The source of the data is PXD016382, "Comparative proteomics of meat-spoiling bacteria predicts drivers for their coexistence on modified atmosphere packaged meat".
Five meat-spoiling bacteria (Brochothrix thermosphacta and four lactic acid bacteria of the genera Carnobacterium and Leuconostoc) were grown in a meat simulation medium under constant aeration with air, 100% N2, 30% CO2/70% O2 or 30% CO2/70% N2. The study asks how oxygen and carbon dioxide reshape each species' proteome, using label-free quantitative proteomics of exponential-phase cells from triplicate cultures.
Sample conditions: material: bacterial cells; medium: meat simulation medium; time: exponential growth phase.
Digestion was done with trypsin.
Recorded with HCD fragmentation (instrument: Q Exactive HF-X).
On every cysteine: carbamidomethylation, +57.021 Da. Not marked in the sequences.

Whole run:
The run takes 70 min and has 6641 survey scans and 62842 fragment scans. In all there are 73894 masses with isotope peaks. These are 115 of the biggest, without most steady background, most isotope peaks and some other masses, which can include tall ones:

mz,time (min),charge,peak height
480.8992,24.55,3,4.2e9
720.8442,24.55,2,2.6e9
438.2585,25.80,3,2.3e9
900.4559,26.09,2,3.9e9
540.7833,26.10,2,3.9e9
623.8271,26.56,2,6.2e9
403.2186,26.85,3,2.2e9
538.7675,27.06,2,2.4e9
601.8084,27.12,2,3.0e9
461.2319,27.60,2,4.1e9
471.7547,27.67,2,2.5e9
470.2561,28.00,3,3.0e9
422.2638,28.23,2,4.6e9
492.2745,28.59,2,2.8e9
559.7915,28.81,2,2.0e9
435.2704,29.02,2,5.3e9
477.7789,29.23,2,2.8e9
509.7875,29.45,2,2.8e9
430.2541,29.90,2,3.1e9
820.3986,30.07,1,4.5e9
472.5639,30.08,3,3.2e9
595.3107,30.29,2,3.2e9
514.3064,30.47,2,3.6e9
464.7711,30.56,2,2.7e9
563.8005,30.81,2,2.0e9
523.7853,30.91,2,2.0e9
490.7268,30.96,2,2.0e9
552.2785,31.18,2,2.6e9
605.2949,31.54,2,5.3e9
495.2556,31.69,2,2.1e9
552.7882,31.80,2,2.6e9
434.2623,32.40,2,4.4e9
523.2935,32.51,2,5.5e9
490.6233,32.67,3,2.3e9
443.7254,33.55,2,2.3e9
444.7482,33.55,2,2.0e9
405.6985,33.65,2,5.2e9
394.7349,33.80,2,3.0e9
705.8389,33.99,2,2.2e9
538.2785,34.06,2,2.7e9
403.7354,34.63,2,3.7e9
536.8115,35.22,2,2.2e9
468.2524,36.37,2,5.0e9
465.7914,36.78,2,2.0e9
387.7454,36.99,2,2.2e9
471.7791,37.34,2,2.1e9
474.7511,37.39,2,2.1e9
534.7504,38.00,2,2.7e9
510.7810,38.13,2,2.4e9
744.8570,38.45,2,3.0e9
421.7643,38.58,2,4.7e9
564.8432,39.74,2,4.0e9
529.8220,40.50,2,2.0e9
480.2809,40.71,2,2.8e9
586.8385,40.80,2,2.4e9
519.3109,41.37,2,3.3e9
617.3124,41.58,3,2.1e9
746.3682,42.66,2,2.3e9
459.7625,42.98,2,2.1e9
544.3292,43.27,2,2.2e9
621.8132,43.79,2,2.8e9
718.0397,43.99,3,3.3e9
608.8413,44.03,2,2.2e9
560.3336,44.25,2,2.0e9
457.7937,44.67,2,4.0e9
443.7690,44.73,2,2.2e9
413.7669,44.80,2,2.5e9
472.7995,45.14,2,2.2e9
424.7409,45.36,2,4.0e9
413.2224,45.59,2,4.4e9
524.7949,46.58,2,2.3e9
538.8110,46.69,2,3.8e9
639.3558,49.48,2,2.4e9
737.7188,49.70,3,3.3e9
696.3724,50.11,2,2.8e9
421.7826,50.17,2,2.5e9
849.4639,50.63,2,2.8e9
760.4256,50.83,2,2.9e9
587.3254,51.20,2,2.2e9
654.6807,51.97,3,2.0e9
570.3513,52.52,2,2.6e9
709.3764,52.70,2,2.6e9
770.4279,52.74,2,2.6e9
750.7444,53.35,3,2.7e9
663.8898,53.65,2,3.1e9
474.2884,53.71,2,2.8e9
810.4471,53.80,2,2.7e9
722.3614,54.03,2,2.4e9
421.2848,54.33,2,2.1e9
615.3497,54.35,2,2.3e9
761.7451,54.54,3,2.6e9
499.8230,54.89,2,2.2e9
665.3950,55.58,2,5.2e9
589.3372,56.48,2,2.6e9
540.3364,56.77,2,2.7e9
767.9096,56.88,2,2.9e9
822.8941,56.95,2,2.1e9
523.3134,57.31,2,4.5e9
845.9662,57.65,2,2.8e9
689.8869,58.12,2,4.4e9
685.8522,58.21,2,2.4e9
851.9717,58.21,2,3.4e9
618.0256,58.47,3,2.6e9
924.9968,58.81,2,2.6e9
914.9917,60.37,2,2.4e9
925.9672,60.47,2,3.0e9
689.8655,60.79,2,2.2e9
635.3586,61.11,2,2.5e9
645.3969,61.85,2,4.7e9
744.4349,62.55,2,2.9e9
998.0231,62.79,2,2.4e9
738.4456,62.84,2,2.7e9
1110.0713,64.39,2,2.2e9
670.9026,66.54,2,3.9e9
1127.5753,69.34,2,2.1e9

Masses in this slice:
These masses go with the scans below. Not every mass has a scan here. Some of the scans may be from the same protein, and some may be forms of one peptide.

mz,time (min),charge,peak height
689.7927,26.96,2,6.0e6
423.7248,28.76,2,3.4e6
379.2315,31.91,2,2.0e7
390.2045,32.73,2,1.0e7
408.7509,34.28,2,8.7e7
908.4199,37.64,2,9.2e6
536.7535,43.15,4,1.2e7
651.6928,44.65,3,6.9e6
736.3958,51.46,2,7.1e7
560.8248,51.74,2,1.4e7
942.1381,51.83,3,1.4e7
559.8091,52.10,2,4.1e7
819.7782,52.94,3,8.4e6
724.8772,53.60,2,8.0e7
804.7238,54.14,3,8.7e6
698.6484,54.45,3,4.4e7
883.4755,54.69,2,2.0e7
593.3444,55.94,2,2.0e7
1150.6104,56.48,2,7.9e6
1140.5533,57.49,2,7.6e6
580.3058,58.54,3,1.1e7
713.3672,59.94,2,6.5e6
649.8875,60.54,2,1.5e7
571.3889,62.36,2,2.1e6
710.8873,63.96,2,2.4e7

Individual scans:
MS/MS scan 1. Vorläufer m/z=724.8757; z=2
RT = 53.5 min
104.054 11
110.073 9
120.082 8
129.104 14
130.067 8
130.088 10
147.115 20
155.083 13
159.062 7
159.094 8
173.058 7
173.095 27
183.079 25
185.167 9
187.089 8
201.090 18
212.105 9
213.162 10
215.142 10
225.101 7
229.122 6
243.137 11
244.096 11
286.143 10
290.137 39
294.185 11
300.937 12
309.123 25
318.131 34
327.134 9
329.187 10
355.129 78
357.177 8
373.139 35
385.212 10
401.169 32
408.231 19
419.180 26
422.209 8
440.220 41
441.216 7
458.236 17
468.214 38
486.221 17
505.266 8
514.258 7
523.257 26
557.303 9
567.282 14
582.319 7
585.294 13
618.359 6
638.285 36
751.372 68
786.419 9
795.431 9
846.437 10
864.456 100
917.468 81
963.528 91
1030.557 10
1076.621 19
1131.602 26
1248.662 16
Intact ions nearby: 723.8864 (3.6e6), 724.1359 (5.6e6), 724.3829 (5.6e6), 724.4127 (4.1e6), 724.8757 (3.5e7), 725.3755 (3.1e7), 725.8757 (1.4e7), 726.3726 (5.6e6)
Rank 1: EAGDIVILDDNFK
Estimated probability: 99%
Not ruled out: -
Peak annotations: 120.08: imm(F); 129.10: y1-H2O; 130.09: y1-NH3; 147.12: y1; 173.06: internal-GD; 173.10: a2; 183.08: b2-H2O; 185.17: internal-IV-CO; 201.09: b2; 213.16: internal-IV; 229.12: internal-DI; 244.10: internal-AGD; 286.14: internal-GDI; 294.19: y2; 355.13: b4-H2O; 373.14: b4; 385.21: internal-GDIV; 408.23: y3; 468.21: b5-H2O; 486.22: b5; 523.26: y4; 557.30: a6; 567.28: b6-H2O; 585.29: b6; 638.29: y5; 751.37: y6; 846.44: y7-H2O; 864.46: y7; 963.53: y8; 1076.62: y9; 1248.66: y11

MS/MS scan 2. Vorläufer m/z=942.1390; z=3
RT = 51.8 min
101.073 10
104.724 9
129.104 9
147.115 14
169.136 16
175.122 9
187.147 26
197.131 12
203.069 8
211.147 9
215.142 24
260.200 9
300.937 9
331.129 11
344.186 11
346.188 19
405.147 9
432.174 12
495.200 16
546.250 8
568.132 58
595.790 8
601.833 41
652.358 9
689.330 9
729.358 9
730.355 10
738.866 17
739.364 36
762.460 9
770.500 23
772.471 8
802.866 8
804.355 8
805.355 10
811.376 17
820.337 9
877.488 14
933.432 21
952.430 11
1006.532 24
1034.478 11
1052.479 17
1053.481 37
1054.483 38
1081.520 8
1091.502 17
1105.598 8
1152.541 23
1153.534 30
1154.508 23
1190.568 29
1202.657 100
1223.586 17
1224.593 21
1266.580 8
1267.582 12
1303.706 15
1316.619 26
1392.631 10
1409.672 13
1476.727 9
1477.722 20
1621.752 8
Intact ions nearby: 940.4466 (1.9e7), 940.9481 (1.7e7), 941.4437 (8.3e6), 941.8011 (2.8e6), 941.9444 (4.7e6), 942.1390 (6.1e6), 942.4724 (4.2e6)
Rank 1: DNQHPGGNITGVSDQTPVEDQFNLIK selected as M+1
Estimated probability: 99%
Not ruled out: -
Peak annotations: 101.07: imm(Q); 129.10: y1-H2O; 147.12: y1; 169.14: internal-PV-CO; 187.15: y3++; 197.13: internal-PV; 203.07: internal-SD; 215.14: internal-IT; 260.20: y2; 331.13: internal-SDQ; 495.20: b4; 546.25: b11++; 595.79: b12++; 601.83: y10++; 652.36: y11++; 762.46: y6; 802.87: b16-NH3++; 811.38: b16++; 820.34: b8; 877.49: y7; 933.43: b9; 1006.53: y8; 1034.48: b10; 1091.50: b11; 1105.60: y9; 1190.57: b12; 1202.66: y10; 1303.71: y11; 1392.63: b14; 1621.75: b16

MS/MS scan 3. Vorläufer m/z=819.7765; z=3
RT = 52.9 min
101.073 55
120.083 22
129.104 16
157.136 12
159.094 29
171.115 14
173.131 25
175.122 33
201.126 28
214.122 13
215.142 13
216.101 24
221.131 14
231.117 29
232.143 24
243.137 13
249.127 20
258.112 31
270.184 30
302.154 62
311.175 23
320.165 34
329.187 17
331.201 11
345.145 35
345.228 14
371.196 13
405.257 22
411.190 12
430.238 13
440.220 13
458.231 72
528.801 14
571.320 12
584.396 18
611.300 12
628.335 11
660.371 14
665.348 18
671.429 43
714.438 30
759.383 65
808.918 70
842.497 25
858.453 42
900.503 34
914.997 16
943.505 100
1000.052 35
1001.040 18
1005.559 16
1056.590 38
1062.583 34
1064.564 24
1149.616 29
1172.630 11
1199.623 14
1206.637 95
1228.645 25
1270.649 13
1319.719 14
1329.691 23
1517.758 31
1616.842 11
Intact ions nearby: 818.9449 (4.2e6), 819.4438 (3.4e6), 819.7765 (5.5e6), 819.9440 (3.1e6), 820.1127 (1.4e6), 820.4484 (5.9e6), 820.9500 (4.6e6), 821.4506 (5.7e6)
Rank 1: LSQEIGLVVGMTGDGVNDSPALKR selected as M+1
Estimated probability: 99%
Not ruled out: -
Peak annotations: 101.07: imm(Q); 171.12: internal-IG; 173.13: a2; 175.12: y1; 201.13: b2; 214.12: internal-VN; 215.14: internal-EI-CO; 216.10: internal-SQ; 243.14: internal-EI; 258.11: internal-QE; 270.18: internal-GLV; 311.18: b3-H2O; 329.19: b3; 345.15: internal-SQE; 371.20: internal-QEI; 430.24: a4; 440.22: b4-H2O; 458.23: b4; 528.80: y10++; 571.32: b5; 584.40: y5; 628.34: b6; 665.35: y13++; 671.43: y6; 759.38: y15++; 808.92: y16++; 858.45: y17++; 900.50: y8; 915.00: y18++; 943.51: y19++; 1000.05: y20++; 1056.59: y10; 1064.56: y21++; 1228.65: y12; 1329.69: y13; 1517.76: y15; 1616.84: y16

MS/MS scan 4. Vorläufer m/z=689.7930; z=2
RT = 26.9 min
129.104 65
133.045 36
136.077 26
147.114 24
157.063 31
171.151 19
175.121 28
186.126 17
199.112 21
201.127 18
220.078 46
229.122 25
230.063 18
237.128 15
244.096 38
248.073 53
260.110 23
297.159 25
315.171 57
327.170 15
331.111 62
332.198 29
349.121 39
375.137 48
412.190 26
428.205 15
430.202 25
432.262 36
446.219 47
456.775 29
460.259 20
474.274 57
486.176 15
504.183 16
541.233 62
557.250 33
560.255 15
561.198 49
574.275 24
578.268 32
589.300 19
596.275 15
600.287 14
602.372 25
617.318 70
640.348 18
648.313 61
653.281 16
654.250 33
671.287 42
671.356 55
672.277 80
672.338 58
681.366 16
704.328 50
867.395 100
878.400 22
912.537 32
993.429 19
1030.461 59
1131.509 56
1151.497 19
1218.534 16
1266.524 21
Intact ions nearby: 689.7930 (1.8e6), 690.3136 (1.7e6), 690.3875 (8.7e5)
Rank 1: CSTYYDEQGQK
Estimated probability: 99%
Not ruled out: -
Peak annotations: 129.10: y1-H2O; 133.05: a1; 136.08: imm(Y); 147.11: y1; 220.08: a2; 230.06: b2-H2O; 248.07: b2; 315.17: y3-NH3; 331.11: b3-H2O; 332.20: y3; 349.12: b3; 460.26: y4; 557.25: y9-H2O++; 589.30: y5; 704.33: y6; 867.40: y7; 1030.46: y8; 1131.51: y9; 1218.53: y10

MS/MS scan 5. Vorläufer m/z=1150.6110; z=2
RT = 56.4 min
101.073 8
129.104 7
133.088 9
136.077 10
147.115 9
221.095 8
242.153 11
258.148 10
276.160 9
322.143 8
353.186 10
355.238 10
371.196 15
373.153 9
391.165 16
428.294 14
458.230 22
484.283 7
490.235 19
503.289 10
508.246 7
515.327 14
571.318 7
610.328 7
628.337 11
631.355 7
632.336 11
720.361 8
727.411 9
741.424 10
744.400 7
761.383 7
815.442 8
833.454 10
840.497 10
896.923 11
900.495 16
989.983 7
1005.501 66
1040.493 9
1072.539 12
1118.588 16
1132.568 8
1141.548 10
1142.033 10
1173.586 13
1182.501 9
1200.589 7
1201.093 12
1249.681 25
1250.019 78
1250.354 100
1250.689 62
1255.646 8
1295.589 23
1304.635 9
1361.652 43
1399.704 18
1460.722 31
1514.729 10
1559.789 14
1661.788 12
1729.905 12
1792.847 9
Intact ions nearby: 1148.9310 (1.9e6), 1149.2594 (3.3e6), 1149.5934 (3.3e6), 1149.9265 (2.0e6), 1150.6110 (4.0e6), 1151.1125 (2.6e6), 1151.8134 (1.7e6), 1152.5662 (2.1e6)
Rank 1: LSQEIGLVVGMTGDGVNDSPALK
Estimated probability: 99%
Not ruled out: -
Peak annotations: 101.07: imm(Q); 129.10: y1-H2O; 147.12: y1; 353.19: internal-QEI-H2O; 371.20: internal-QEI; 428.29: y4; 458.23: b4; 515.33: y5; 571.32: b5; 610.33: b6-H2O; 628.34: b6; 741.42: b7; 744.40: y7; 840.50: b8; 900.50: y9; 1072.54: y11; 1173.59: y12; 1304.64: y13; 1361.65: y14; 1460.72: y15; 1559.79: y16; 1729.91: y18

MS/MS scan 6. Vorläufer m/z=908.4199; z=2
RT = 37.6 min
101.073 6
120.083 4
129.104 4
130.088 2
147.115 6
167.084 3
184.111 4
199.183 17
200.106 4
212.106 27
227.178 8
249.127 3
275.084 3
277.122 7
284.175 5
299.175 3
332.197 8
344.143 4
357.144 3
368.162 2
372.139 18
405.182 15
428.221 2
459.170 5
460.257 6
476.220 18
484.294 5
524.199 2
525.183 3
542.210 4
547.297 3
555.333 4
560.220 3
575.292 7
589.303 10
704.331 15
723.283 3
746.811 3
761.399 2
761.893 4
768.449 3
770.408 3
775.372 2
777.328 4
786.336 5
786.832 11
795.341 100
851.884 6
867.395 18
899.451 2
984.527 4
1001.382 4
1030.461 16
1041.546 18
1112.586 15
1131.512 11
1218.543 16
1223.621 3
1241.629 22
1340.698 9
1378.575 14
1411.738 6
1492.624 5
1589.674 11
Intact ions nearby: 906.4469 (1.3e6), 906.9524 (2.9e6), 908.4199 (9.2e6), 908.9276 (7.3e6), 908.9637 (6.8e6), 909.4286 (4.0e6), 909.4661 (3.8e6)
Against scan 4, the neutral mass is about 437.25 Da heavier. Shared peaks include scan 4's y3, y4, y5, y6, y7, y8, y9 and y10.
Rank 1: ILPNCSTYYDEQGQK
Estimated probability: 90%
Not ruled out: -
Peak annotations: 101.07: imm(Q); 129.10: y1-H2O; 130.09: y1-NH3; 147.12: y1; 184.11: internal-PN-CO; 199.18: a2; 212.11: internal-PN; 227.18: b2; 275.08: internal-NC; 332.20: y3; 372.14: internal-PNC; 459.17: internal-PNCS; 460.26: y4; 560.22: internal-PNCST; 589.30: y5; 704.33: y6; 723.28: internal-PNCSTY; 746.81: y12++; 786.34: y13-H2O++; 786.83: y13-NH3++; 795.34: y13++; 851.88: y14++; 867.40: y7; 1030.46: y8; 1131.51: y9; 1218.54: y10; 1378.58: y11; 1492.62: y12; 1589.67: y13

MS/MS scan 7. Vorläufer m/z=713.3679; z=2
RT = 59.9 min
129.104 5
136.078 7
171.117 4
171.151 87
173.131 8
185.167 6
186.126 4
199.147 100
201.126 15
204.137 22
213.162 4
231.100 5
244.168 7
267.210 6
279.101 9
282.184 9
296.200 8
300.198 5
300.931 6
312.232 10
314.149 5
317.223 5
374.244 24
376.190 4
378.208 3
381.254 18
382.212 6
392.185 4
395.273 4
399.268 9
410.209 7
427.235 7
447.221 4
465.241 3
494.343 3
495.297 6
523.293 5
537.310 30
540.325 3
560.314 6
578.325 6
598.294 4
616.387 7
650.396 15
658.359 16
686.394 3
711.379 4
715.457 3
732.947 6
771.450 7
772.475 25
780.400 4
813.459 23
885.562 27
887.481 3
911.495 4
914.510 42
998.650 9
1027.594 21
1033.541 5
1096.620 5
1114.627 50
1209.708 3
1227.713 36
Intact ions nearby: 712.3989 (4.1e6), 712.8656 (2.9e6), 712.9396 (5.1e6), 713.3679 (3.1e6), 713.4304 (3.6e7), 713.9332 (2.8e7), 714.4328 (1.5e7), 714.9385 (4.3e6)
Rank 1: YDLFDLPISGER selected as M+1
Estimated probability: 45%
Not ruled out: none of these (confidence 55%)
Peak annotations: 136.08: imm(Y); 279.10: b2; 392.19: b3; 658.36: y6; 771.45: y7; 1033.54: y9

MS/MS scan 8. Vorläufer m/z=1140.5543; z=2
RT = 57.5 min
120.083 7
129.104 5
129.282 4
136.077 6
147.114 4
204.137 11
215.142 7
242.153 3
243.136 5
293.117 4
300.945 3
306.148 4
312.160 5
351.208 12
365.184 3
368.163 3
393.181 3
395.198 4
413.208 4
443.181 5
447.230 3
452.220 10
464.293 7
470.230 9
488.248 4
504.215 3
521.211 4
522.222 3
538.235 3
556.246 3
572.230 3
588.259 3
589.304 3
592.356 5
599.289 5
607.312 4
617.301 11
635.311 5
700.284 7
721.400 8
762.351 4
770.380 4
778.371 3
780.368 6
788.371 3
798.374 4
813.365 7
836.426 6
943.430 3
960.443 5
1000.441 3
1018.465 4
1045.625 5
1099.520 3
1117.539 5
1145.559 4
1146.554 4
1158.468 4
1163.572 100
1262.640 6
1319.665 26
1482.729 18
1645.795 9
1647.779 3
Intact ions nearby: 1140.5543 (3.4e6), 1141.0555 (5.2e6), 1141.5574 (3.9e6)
Rank 1: ELSTGFYYGVPTEDEQLFGK
Estimated probability: 99%
Not ruled out: -
Peak annotations: 120.08: imm(F); 129.10: y1-H2O; 136.08: imm(Y); 147.11: y1; 204.14: y2; 215.14: a2; 242.15: internal-QL; 243.14: b2; 306.15: internal-TGF; 312.16: b3-H2O; 351.21: y3; 368.16: internal-GFY; 393.18: internal-STGF; 413.21: b4-H2O; 443.18: internal-PTED; 464.29: y4; 470.23: b5-H2O; 572.23: internal-PTEDE; 592.36: y5; 607.31: a6; 617.30: b6-H2O; 635.31: b6; 700.28: internal-PTEDEQ; 721.40: y6; 770.38: a7; 780.37: b7-H2O; 798.37: b7; 836.43: y7; 943.43: b8-H2O; 1018.47: b9; 1099.52: b10-H2O; 1117.54: b10; 1145.56: y10-H2O; 1146.55: y10-NH3; 1163.57: y10; 1262.64: y11; 1319.67: y12; 1482.73: y13; 1645.80: y14

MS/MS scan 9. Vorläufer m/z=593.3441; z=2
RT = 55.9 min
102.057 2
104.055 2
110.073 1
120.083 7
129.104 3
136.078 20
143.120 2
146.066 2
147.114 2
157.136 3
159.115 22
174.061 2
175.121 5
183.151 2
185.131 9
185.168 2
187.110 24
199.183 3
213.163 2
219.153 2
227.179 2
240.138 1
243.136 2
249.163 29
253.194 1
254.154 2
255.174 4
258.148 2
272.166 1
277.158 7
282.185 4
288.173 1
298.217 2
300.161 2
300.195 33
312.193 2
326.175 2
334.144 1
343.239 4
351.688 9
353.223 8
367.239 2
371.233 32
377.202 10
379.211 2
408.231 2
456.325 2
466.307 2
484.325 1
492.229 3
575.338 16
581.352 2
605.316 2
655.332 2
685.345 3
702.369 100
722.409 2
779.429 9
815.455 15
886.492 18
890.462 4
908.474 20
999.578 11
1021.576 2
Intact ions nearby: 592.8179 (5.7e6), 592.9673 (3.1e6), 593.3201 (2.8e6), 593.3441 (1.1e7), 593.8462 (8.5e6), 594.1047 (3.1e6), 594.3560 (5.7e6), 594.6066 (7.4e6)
Rank 1: SVLAIPIDMAR
Estimated probability: 99%
Not ruled out: -
Peak annotations: 104.06: imm(M); 157.14: internal-LA-CO; 159.12: a2; 175.12: y1; 185.13: internal-LA; 185.17: internal-VL-CO; 187.11: b2; 213.16: internal-VL; 282.19: b3-H2O; 298.22: internal-LAI; 300.20: b3; 326.18: internal-PID; 343.24: a4; 351.69: y6++; 353.22: b4-H2O; 371.23: b4; 377.20: y3; 408.23: y7++; 466.31: b5-H2O; 492.23: y4; 605.32: y5; 685.35: y6-NH3; 702.37: y6; 815.46: y7; 886.49: y8; 999.58: y9

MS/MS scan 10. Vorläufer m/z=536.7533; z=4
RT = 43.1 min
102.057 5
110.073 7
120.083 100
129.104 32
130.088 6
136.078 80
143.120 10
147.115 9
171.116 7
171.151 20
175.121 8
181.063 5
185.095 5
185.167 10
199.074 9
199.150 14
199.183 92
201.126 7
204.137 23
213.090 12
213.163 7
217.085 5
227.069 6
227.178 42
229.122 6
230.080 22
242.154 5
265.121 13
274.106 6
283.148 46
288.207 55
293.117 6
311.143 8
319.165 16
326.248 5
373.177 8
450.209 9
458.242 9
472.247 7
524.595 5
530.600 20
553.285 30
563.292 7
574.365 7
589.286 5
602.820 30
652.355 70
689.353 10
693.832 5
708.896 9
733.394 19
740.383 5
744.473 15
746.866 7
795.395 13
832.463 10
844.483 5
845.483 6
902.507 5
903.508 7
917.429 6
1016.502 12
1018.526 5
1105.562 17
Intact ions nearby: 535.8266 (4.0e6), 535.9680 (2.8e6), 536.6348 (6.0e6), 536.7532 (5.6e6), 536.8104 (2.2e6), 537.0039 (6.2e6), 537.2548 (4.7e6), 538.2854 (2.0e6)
Rank 1: unidentified

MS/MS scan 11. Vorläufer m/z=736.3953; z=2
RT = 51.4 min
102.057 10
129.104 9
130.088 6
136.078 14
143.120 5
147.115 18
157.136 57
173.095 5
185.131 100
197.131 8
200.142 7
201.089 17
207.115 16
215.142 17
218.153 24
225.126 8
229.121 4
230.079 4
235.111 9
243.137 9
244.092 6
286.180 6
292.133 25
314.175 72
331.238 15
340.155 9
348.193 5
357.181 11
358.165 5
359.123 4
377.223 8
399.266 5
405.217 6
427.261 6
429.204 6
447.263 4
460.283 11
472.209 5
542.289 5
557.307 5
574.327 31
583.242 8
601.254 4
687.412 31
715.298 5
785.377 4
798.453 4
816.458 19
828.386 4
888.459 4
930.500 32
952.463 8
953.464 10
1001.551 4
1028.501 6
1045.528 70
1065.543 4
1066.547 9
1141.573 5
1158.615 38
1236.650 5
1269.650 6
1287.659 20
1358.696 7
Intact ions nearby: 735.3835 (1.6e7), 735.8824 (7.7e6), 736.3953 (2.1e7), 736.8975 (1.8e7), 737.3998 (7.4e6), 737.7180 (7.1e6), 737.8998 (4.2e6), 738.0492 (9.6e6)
Rank 1: LAELDNEINELAK
Estimated probability: 99%
Not ruled out: -
Peak annotations: 102.06: imm(E); 129.10: y1-H2O; 130.09: y1-NH3; 147.12: y1; 157.14: a2; 173.10: internal-AE-CO; 185.13: b2; 200.14: y2-H2O; 201.09: internal-AE; 215.14: internal-EL-CO; 218.15: y2; 225.13: internal-EL-H2O; 229.12: internal-LD; 230.08: internal-DN; 243.14: internal-EL; 286.18: a3; 314.18: b3; 331.24: y3; 340.16: internal-ELD-H2O; 357.18: internal-NEI; 358.17: internal-ELD; 359.12: internal-DNE; 399.27: a4; 427.26: b4; 429.20: internal-AELD; 460.28: y4; 472.21: internal-ELDN; 542.29: b5; 574.33: y5; 687.41: y6; 785.38: b7; 798.45: y7-H2O; 816.46: y7; 930.50: y8; 1028.50: y9-NH3; 1045.53: y9; 1158.62: y10; 1269.65: y11-H2O; 1287.66: y11; 1358.70: y12
Likely interfering peptide: AYGLIDEIM[Oxidation]VNSK, charge 2, m/z 734.88; its peaks: 235.11: b2; 292.13: b3; 348.19: y3; 405.22: b4; 447.26: y4

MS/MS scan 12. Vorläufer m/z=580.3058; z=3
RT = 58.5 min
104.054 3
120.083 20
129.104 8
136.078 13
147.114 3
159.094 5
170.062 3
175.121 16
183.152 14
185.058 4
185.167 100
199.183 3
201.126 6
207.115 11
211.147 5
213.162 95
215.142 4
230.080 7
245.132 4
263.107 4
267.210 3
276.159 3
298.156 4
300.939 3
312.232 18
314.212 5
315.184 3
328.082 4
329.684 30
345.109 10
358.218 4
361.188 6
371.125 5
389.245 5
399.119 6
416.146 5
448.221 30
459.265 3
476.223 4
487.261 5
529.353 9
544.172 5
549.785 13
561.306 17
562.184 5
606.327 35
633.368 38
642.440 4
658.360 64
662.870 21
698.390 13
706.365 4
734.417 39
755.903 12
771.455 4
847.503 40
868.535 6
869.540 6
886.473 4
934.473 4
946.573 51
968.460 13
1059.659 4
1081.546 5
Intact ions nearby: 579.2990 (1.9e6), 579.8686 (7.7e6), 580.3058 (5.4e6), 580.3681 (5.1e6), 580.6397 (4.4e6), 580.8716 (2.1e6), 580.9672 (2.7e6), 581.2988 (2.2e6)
Rank 1: WKYDLFDLPISGER
Estimated probability: 99%
Not ruled out: -
Peak annotations: 120.08: imm(F); 136.08: imm(Y); 159.09: imm(W); 175.12: y1; 298.16: b2-NH3; 315.18: b2; 329.68: y6++; 361.19: y3; 448.22: y4; 476.22: b7-NH3++; 561.31: y5; 658.36: y6; 706.37: b5; 886.47: y8; 968.46: b7; 1081.55: b8
Likely interfering peptide: VLVITPFLEK, charge 2, m/z 579.87; its peaks: 147.11: y1; 213.16: b2; 276.16: y2; 312.23: b3; 389.25: y3; 633.37: y5; 734.42: y6; 847.50: y7; 946.57: y8; 1059.66: y9

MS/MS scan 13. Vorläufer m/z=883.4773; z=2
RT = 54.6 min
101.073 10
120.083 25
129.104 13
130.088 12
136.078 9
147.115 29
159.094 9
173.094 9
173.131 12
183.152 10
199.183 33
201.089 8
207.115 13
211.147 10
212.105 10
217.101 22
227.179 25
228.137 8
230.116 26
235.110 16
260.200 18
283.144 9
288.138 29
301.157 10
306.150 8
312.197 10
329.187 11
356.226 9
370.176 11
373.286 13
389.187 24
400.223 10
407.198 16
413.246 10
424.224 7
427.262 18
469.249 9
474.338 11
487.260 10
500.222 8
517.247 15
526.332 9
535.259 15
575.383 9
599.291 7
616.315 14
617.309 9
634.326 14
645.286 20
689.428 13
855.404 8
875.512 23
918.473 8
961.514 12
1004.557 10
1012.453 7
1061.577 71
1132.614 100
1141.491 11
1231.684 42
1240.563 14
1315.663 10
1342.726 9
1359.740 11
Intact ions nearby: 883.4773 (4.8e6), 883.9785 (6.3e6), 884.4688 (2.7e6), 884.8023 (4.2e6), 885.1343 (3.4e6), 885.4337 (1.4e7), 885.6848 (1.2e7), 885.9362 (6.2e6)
Rank 1: FSATQVAGEWNTTLIK
Estimated probability: 90%
Not ruled out: -
Peak annotations: 101.07: imm(Q); 120.08: imm(F); 129.10: y1-H2O; 130.09: y1-NH3; 147.12: y1; 159.09: imm(W); 173.09: internal-AT; 207.12: a2; 212.11: internal-TQ-H2O; 217.10: b2-H2O; 228.14: internal-QV; 230.12: internal-TQ; 235.11: b2; 260.20: y2; 283.14: internal-ATQ-H2O; 288.14: b3-H2O; 301.16: internal-ATQ; 306.15: b3; 329.19: internal-TQV; 373.29: y3; 389.19: b4-H2O; 400.22: internal-ATQV; 407.20: b4; 474.34: y4; 517.25: b5-H2O; 535.26: b5; 575.38: y5; 616.32: b6-H2O; 634.33: b6; 689.43: y6; 875.51: y7; 1004.56: y8; 1061.58: y9; 1132.61: y10; 1231.68: y11; 1342.73: y12-NH3; 1359.74: y12
Likely interfering peptide: LIEAVVETDEELMM[Oxidation]K, charge 2, m/z 883.44; its peaks: 227.18: b2; 427.26: b4; 526.33: b5; 1012.45: y8; 1141.49: y9; 1240.56: y10

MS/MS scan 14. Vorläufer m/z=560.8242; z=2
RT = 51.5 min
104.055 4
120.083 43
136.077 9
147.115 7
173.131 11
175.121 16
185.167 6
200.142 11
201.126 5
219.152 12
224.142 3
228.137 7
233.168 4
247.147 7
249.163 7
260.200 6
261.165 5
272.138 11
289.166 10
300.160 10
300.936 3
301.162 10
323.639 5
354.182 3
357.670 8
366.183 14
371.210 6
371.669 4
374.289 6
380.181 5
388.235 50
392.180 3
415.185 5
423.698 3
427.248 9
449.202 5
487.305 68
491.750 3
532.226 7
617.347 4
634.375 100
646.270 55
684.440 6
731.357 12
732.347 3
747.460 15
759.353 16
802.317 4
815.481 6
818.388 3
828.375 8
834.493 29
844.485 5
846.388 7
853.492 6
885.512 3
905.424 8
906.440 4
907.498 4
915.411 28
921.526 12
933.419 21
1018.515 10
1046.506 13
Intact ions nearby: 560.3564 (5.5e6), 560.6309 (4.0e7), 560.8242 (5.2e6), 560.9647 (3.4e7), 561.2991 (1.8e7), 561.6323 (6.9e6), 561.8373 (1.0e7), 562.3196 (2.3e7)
Rank 1: IYEGIVDALK
Estimated probability: 30%
Not ruled out: none of these (confidence 70%)
Peak annotations: 136.08: imm(Y); 147.12: y1; 249.16: a2; 260.20: y2; 844.49: y8

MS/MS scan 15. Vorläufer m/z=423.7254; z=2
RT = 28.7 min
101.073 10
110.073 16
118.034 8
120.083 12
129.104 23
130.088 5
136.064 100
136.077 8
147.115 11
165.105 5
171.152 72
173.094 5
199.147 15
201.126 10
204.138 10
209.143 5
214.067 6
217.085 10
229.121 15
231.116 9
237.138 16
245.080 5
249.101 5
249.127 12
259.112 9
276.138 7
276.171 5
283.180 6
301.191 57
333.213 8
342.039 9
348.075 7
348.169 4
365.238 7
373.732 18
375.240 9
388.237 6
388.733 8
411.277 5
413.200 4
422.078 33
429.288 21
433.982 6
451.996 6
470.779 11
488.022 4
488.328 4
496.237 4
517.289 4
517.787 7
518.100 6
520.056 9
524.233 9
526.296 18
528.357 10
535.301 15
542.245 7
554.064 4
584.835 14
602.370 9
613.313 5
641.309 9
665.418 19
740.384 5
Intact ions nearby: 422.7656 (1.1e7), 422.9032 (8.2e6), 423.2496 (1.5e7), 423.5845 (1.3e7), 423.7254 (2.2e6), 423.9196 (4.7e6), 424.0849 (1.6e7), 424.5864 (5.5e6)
Rank 1: DENIVTR
Estimated probability: 90%
Not ruled out: -
Peak annotations: 217.09: a2; 245.08: b2; 276.17: y2; 375.24: y3; 488.33: y4; 602.37: y5
Likely interfering peptide: VVEFQHVKPGK, charge 3, m/z 423.25; its peaks: 147.12: y1; 199.15: b2; 204.14: y2; 301.19: y3; 429.29: y4; 528.36: y5; 665.42: y6; 740.38: b6

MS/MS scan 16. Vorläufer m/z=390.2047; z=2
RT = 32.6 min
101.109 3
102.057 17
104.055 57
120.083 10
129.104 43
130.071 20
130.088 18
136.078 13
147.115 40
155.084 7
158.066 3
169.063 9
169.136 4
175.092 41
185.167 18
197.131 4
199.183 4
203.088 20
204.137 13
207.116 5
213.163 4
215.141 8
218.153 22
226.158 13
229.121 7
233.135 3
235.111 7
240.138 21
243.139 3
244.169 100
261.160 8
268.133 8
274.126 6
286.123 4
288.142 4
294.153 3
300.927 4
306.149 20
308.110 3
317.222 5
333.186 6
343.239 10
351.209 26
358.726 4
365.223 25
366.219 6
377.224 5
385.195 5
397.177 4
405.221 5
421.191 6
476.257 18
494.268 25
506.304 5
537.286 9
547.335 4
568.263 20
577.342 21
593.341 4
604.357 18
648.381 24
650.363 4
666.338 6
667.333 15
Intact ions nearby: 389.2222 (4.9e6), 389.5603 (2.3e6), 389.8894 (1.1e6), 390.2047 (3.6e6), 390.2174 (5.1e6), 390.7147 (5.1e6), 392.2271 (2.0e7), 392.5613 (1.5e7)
Rank 1: EGVEFAK
Estimated probability: 99%
Not ruled out: -
Peak annotations: 101.11: imm(K); 102.06: a1; 120.08: imm(F); 129.10: y1-H2O; 130.09: y1-NH3; 147.12: y1; 169.06: b2-H2O; 218.15: y2; 268.13: b3-H2O; 365.22: y3; 397.18: b4-H2O; 476.26: y4-H2O; 494.27: y4; 593.34: y5; 650.36: y6
Likely interfering peptide: MAAYVPK, charge 2, m/z 390.22; its peaks: 203.09: b2; 244.17: y2; 274.13: b3; 343.24: y3; 506.30: y4; 577.34: y5; 648.38: y6

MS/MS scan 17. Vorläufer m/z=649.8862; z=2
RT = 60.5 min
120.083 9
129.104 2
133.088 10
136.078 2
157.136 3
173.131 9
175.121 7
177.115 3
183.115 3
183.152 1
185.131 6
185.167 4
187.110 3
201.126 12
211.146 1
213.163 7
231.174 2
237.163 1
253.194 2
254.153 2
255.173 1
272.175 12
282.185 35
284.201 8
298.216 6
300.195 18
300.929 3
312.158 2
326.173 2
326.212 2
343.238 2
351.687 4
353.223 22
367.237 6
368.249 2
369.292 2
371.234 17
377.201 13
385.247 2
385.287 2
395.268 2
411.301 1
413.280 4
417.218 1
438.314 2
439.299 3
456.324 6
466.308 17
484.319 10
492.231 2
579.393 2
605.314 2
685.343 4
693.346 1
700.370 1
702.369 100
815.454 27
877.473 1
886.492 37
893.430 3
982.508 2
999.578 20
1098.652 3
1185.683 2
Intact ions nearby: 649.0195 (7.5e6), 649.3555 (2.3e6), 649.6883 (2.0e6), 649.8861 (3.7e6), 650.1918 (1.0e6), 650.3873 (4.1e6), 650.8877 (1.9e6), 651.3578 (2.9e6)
Compared with scan 9, this peptide measures about 113.08 Da heavier. Shared peaks include scan 9's y3, y4, y5, y6, y6++, y7, y8 and y9. Shifted by that mass: scan 9's b2 to 300.20 (b3 here), b3 to 413.28 (b4 here), b4 to 484.32 (b5 here).
Rank 1: LSVLAIPIDMAR
Estimated probability: 99%
Not ruled out: -
Peak annotations: 157.14: internal-LA-CO; 173.13: a2; 175.12: y1; 183.12: b2-H2O; 183.15: internal-IP-CO; 185.13: internal-LA; 185.17: internal-VL-CO; 187.11: internal-SV; 201.13: b2; 211.15: internal-IP; 213.16: internal-VL; 282.19: b3-H2O; 284.20: internal-VLA; 298.22: internal-LAI; 300.20: b3; 326.17: internal-PID; 351.69: y6++; 371.23: internal-SVLA; 377.20: y3; 385.29: a4; 395.27: b4-H2O; 413.28: b4; 456.32: a5; 466.31: b5-H2O; 484.32: b5; 492.23: y4; 579.39: b6-H2O; 605.31: y5; 685.34: y6-NH3; 702.37: y6; 815.45: y7; 886.49: y8; 999.58: y9; 1098.65: y10; 1185.68: y11

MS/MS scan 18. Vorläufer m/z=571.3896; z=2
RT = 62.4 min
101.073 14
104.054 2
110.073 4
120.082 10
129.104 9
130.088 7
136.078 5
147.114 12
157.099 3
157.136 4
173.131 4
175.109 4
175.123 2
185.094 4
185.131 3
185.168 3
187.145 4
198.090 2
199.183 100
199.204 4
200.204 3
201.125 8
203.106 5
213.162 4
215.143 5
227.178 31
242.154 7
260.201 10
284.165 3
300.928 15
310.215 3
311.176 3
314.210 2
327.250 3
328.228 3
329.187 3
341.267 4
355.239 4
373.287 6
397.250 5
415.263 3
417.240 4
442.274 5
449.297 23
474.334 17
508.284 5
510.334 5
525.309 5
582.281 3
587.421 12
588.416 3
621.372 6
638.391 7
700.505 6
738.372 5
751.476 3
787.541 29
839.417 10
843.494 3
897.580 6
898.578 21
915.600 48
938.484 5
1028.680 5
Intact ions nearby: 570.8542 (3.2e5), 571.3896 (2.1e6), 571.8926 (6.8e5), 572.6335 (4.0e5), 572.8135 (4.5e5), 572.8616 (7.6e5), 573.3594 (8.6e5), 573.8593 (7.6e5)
Rank 1: LIQSLLTILK
Estimated probability: 99%
Not ruled out: -
Peak annotations: 101.07: imm(Q); 129.10: y1-H2O; 130.09: y1-NH3; 147.11: y1; 173.13: internal-SL-CO; 187.15: internal-LT-CO; 199.18: a2; 201.13: internal-SL; 215.14: internal-LT; 227.18: b2; 242.15: internal-IQ; 260.20: y2; 310.22: internal-LLT-H2O; 311.18: internal-IQS-H2O; 314.21: internal-SLL; 328.23: internal-LLT; 329.19: internal-IQS; 355.24: b3; 373.29: y3; 415.26: internal-SLLT; 442.27: b4; 449.30: y8-H2O++; 474.33: y4; 587.42: y5; 700.51: y6; 751.48: b7-H2O; 787.54: y7; 897.58: y8-H2O; 898.58: y8-NH3; 915.60: y8; 1028.68: y9

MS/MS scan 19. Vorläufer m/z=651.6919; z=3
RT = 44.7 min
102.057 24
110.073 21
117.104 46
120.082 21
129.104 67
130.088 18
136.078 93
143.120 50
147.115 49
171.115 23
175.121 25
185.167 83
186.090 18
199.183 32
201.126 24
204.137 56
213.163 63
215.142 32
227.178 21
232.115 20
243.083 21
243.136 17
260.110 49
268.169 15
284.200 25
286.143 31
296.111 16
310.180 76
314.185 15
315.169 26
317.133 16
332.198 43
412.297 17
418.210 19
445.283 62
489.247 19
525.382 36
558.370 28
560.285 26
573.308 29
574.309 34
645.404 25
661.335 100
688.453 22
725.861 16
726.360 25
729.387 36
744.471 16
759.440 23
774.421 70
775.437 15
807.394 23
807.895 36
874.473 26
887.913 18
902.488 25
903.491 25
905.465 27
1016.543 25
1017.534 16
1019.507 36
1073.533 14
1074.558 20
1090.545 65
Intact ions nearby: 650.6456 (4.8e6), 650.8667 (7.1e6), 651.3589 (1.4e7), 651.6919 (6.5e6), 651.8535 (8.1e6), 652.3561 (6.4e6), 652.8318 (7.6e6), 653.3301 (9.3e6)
Rank 1: KIGIIYSSSEDNSIIQGK selected as M+1
Estimated probability: 99%
Not ruled out: -
Peak annotations: 102.06: imm(E); 129.10: y1-H2O; 130.09: y1-NH3; 136.08: imm(Y); 147.12: y1; 204.14: y2; 284.20: internal-IGI; 314.19: y3-H2O; 315.17: y3-NH3; 332.20: y3; 412.30: b4; 445.28: y4; 525.38: b5; 558.37: y5; 645.40: y6; 688.45: b6; 759.44: y7; 874.47: y8; 903.49: b17++; 1073.53: y10-NH3; 1090.55: y10

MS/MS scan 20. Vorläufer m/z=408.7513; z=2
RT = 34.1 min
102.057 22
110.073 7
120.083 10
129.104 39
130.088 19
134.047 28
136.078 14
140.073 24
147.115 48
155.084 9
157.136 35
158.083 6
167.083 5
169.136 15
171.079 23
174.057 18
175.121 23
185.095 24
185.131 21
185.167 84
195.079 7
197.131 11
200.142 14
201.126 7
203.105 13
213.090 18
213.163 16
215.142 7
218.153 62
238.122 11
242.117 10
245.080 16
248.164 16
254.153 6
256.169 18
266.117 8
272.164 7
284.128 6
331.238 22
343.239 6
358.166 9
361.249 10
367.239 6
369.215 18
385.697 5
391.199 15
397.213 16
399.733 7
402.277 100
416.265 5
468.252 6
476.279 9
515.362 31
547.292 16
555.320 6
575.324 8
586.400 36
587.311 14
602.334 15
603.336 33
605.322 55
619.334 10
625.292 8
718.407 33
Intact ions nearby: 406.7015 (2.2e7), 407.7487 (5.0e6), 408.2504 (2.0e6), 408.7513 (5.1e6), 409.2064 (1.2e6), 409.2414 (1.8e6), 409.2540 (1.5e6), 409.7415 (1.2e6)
Rank 1: ETAIAIAK
Estimated probability: 99%
Not ruled out: -
Peak annotations: 102.06: a1; 129.10: y1-H2O; 130.09: y1-NH3; 147.12: y1; 200.14: y2-H2O; 201.13: y2-NH3; 203.11: a2; 213.09: b2-H2O; 218.15: y2; 256.17: internal-AIA; 284.13: b3-H2O; 331.24: y3; 397.21: b4-H2O; 402.28: y4; 468.25: b5-H2O; 515.36: y5; 586.40: y6

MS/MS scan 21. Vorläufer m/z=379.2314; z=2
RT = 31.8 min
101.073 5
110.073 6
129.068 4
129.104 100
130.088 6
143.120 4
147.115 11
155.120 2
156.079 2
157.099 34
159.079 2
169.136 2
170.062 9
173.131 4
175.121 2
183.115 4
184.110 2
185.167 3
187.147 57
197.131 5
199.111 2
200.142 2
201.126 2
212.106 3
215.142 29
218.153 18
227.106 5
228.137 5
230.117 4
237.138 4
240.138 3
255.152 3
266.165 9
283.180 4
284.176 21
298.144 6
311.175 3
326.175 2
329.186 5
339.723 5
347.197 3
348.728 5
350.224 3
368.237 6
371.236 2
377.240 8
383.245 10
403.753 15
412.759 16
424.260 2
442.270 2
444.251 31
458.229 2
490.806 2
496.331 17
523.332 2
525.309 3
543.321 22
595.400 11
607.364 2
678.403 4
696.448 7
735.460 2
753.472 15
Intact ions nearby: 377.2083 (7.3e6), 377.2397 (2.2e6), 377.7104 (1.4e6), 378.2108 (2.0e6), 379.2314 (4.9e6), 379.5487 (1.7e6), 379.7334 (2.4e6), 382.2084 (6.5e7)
Rank 1: TLVPEAK
Estimated probability: 99%
Not ruled out: -
Peak annotations: 129.10: y1-H2O; 130.09: y1-NH3; 147.12: y1; 187.15: a2; 197.13: b2-H2O; 200.14: y2-H2O; 201.13: y2-NH3; 215.14: b2; 218.15: y2; 298.14: internal-PEA; 326.18: internal-VPE; 329.19: y3-H2O; 347.20: y3; 444.25: y4; 525.31: y5-H2O; 543.32: y5

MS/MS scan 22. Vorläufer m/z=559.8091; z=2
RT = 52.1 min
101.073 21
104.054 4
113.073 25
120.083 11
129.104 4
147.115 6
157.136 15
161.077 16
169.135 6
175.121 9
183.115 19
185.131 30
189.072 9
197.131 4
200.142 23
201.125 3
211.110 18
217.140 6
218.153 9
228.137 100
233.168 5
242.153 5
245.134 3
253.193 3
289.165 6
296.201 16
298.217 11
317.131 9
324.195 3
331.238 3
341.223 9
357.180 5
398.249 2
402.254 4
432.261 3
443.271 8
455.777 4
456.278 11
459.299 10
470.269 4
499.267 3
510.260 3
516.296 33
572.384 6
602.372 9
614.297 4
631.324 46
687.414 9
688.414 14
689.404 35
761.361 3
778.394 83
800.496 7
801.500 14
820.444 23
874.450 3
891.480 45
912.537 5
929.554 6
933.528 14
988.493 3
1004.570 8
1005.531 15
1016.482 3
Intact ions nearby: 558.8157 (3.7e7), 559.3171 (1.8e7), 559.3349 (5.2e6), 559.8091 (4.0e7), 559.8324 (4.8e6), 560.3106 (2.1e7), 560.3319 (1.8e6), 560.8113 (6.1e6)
Rank 1: LNIFDNLNR
Estimated probability: 99%
Not ruled out: -
Peak annotations: 120.08: imm(F); 175.12: y1; 200.14: a2; 211.11: b2-NH3; 228.14: b2; 289.17: y2; 324.20: b3-NH3; 341.22: b3; 402.25: y3; 499.27: y4-NH3; 516.30: y4; 614.30: y5-NH3; 631.32: y5; 761.36: y6-NH3; 778.39: y6; 874.45: y7-NH3; 891.48: y7; 988.49: y8-NH3; 1005.53: y8
Likely interfering peptide: GMQLDLGAIAK, charge 2, m/z 558.82; its peaks: 147.12: y1; 189.07: b2; 218.15: y2; 317.13: b3; 331.24: y3; 459.30: y5; 572.38: y6; 687.41: y7; 800.50: y8

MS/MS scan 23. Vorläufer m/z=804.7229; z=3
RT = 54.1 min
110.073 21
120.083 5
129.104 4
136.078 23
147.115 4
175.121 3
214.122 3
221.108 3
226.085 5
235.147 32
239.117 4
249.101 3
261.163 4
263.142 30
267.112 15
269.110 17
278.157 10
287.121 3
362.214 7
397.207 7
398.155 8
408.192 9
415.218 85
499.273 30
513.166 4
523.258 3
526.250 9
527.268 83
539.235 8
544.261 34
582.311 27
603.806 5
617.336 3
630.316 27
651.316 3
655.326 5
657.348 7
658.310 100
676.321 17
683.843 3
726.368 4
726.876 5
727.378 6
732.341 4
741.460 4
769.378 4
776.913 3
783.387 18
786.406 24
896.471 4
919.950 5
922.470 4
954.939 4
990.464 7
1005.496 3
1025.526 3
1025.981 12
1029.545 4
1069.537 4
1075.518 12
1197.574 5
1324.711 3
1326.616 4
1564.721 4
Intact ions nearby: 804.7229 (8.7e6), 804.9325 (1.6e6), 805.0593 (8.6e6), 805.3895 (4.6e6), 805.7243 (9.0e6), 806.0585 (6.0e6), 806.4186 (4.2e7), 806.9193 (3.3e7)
Rank 1: VYVAANMVTHEGDEIGAGEFFR
Estimated probability: 99%
Not ruled out: -
Peak annotations: 110.07: imm(H); 120.08: imm(F); 136.08: imm(Y); 175.12: y1; 235.15: a2; 263.14: b2; 362.21: b3; 655.33: y5; 726.37: y6; 732.34: y13++; 783.39: y7; 896.47: y8; 954.94: y17++; 990.46: y18++; 1025.53: y9; 1025.98: y19++; 1069.54: b10-NH3; 1075.52: y20++; 1197.57: y11; 1326.62: y12; 1564.72: y14

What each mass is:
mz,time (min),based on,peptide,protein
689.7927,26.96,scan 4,CSTYYDEQGQK,P-type Ca(2+) transporter (A0AAW9K151)
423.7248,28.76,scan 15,DENIVTR,P-type Ca(2+) transporter (A0AAW9K151)
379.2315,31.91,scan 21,TLVPEAK,trpX
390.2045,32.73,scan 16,EGVEFAK,U32 family peptidase (A0AAW9JZH7)
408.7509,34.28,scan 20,ETAIAIAK,P-type Ca(2+) transporter (A0AAW9K151)
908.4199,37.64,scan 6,ILPNCSTYYDEQGQK,P-type Ca(2+) transporter (A0AAW9K151)
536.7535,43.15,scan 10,no label,-
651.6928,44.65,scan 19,KIGIIYSSSEDNSIIQGK selected as M+1,trpX
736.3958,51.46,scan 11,LAELDNEINELAK,P-type Ca(2+) transporter (A0AAW9K151)
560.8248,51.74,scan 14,IYEGIVDALK (only a guess),"trpX, if the peptide is right"
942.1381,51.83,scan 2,DNQHPGGNITGVSDQTPVEDQFNLIK selected as M+1,trpX
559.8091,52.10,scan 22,LNIFDNLNR,P-type Ca(2+) transporter (A0AAW9K151)
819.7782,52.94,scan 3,LSQEIGLVVGMTGDGVNDSPALKR selected as M+1,P-type Ca(2+) transporter (A0AAW9K151)
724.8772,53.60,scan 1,EAGDIVILDDNFK,P-type Ca(2+) transporter (A0AAW9K151)
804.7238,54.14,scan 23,VYVAANMVTHEGDEIGAGEFFR,U32 family peptidase (A0AAW9JZH7)
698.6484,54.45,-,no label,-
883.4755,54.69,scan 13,FSATQVAGEWNTTLIK,P-type Ca(2+) transporter (A0AAW9K151)
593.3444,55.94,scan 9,SVLAIPIDMAR,P-type Ca(2+) transporter (A0AAW9K151)
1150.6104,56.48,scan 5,LSQEIGLVVGMTGDGVNDSPALK,P-type Ca(2+) transporter (A0AAW9K151)
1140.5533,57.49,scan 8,ELSTGFYYGVPTEDEQLFGK,U32 family peptidase (A0AAW9JZH7)
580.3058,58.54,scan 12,WKYDLFDLPISGER,U32 family peptidase (A0AAW9JZH7)
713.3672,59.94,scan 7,YDLFDLPISGER selected as M+1 (only a guess),"U32 family peptidase (A0AAW9JZH7), if the peptide is right"
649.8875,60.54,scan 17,LSVLAIPIDMAR,P-type Ca(2+) transporter (A0AAW9K151)
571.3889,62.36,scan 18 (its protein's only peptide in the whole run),LIQSLLTILK,DUF2785 domain-containing protein (A0AAW9JNW6) (rests on one peptide)
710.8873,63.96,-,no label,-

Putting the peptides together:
- Scans 1, 3, 4, 5, 6, 9, 11, 13, 15, 17, 20 and 22: 12 peptides of P-type Ca(2+) transporter (RAK27_13130, A0AAW9K151). These scans cover residues 436-451, 457-471, 477-489, 552-559, 609-632, 648-660, 744-750, 810-818 and 860-871 of its 880 residues.
- Scans 2, 19 and 21: 3 peptides of Tryptophan ABC transporter substrate-binding protein (trpX, A0AAW9K018). These scans cover residues 134-184 of its 328 residues. Scan 14 may belong here too.
- Scans 8, 12, 16 and 23: 4 peptides of U32 family peptidase (RAK27_03605, A0AAW9JZH7). These scans cover residues 54-60, 66-87, 202-215 and 301-320 of its 410 residues. Scan 7 may belong here too.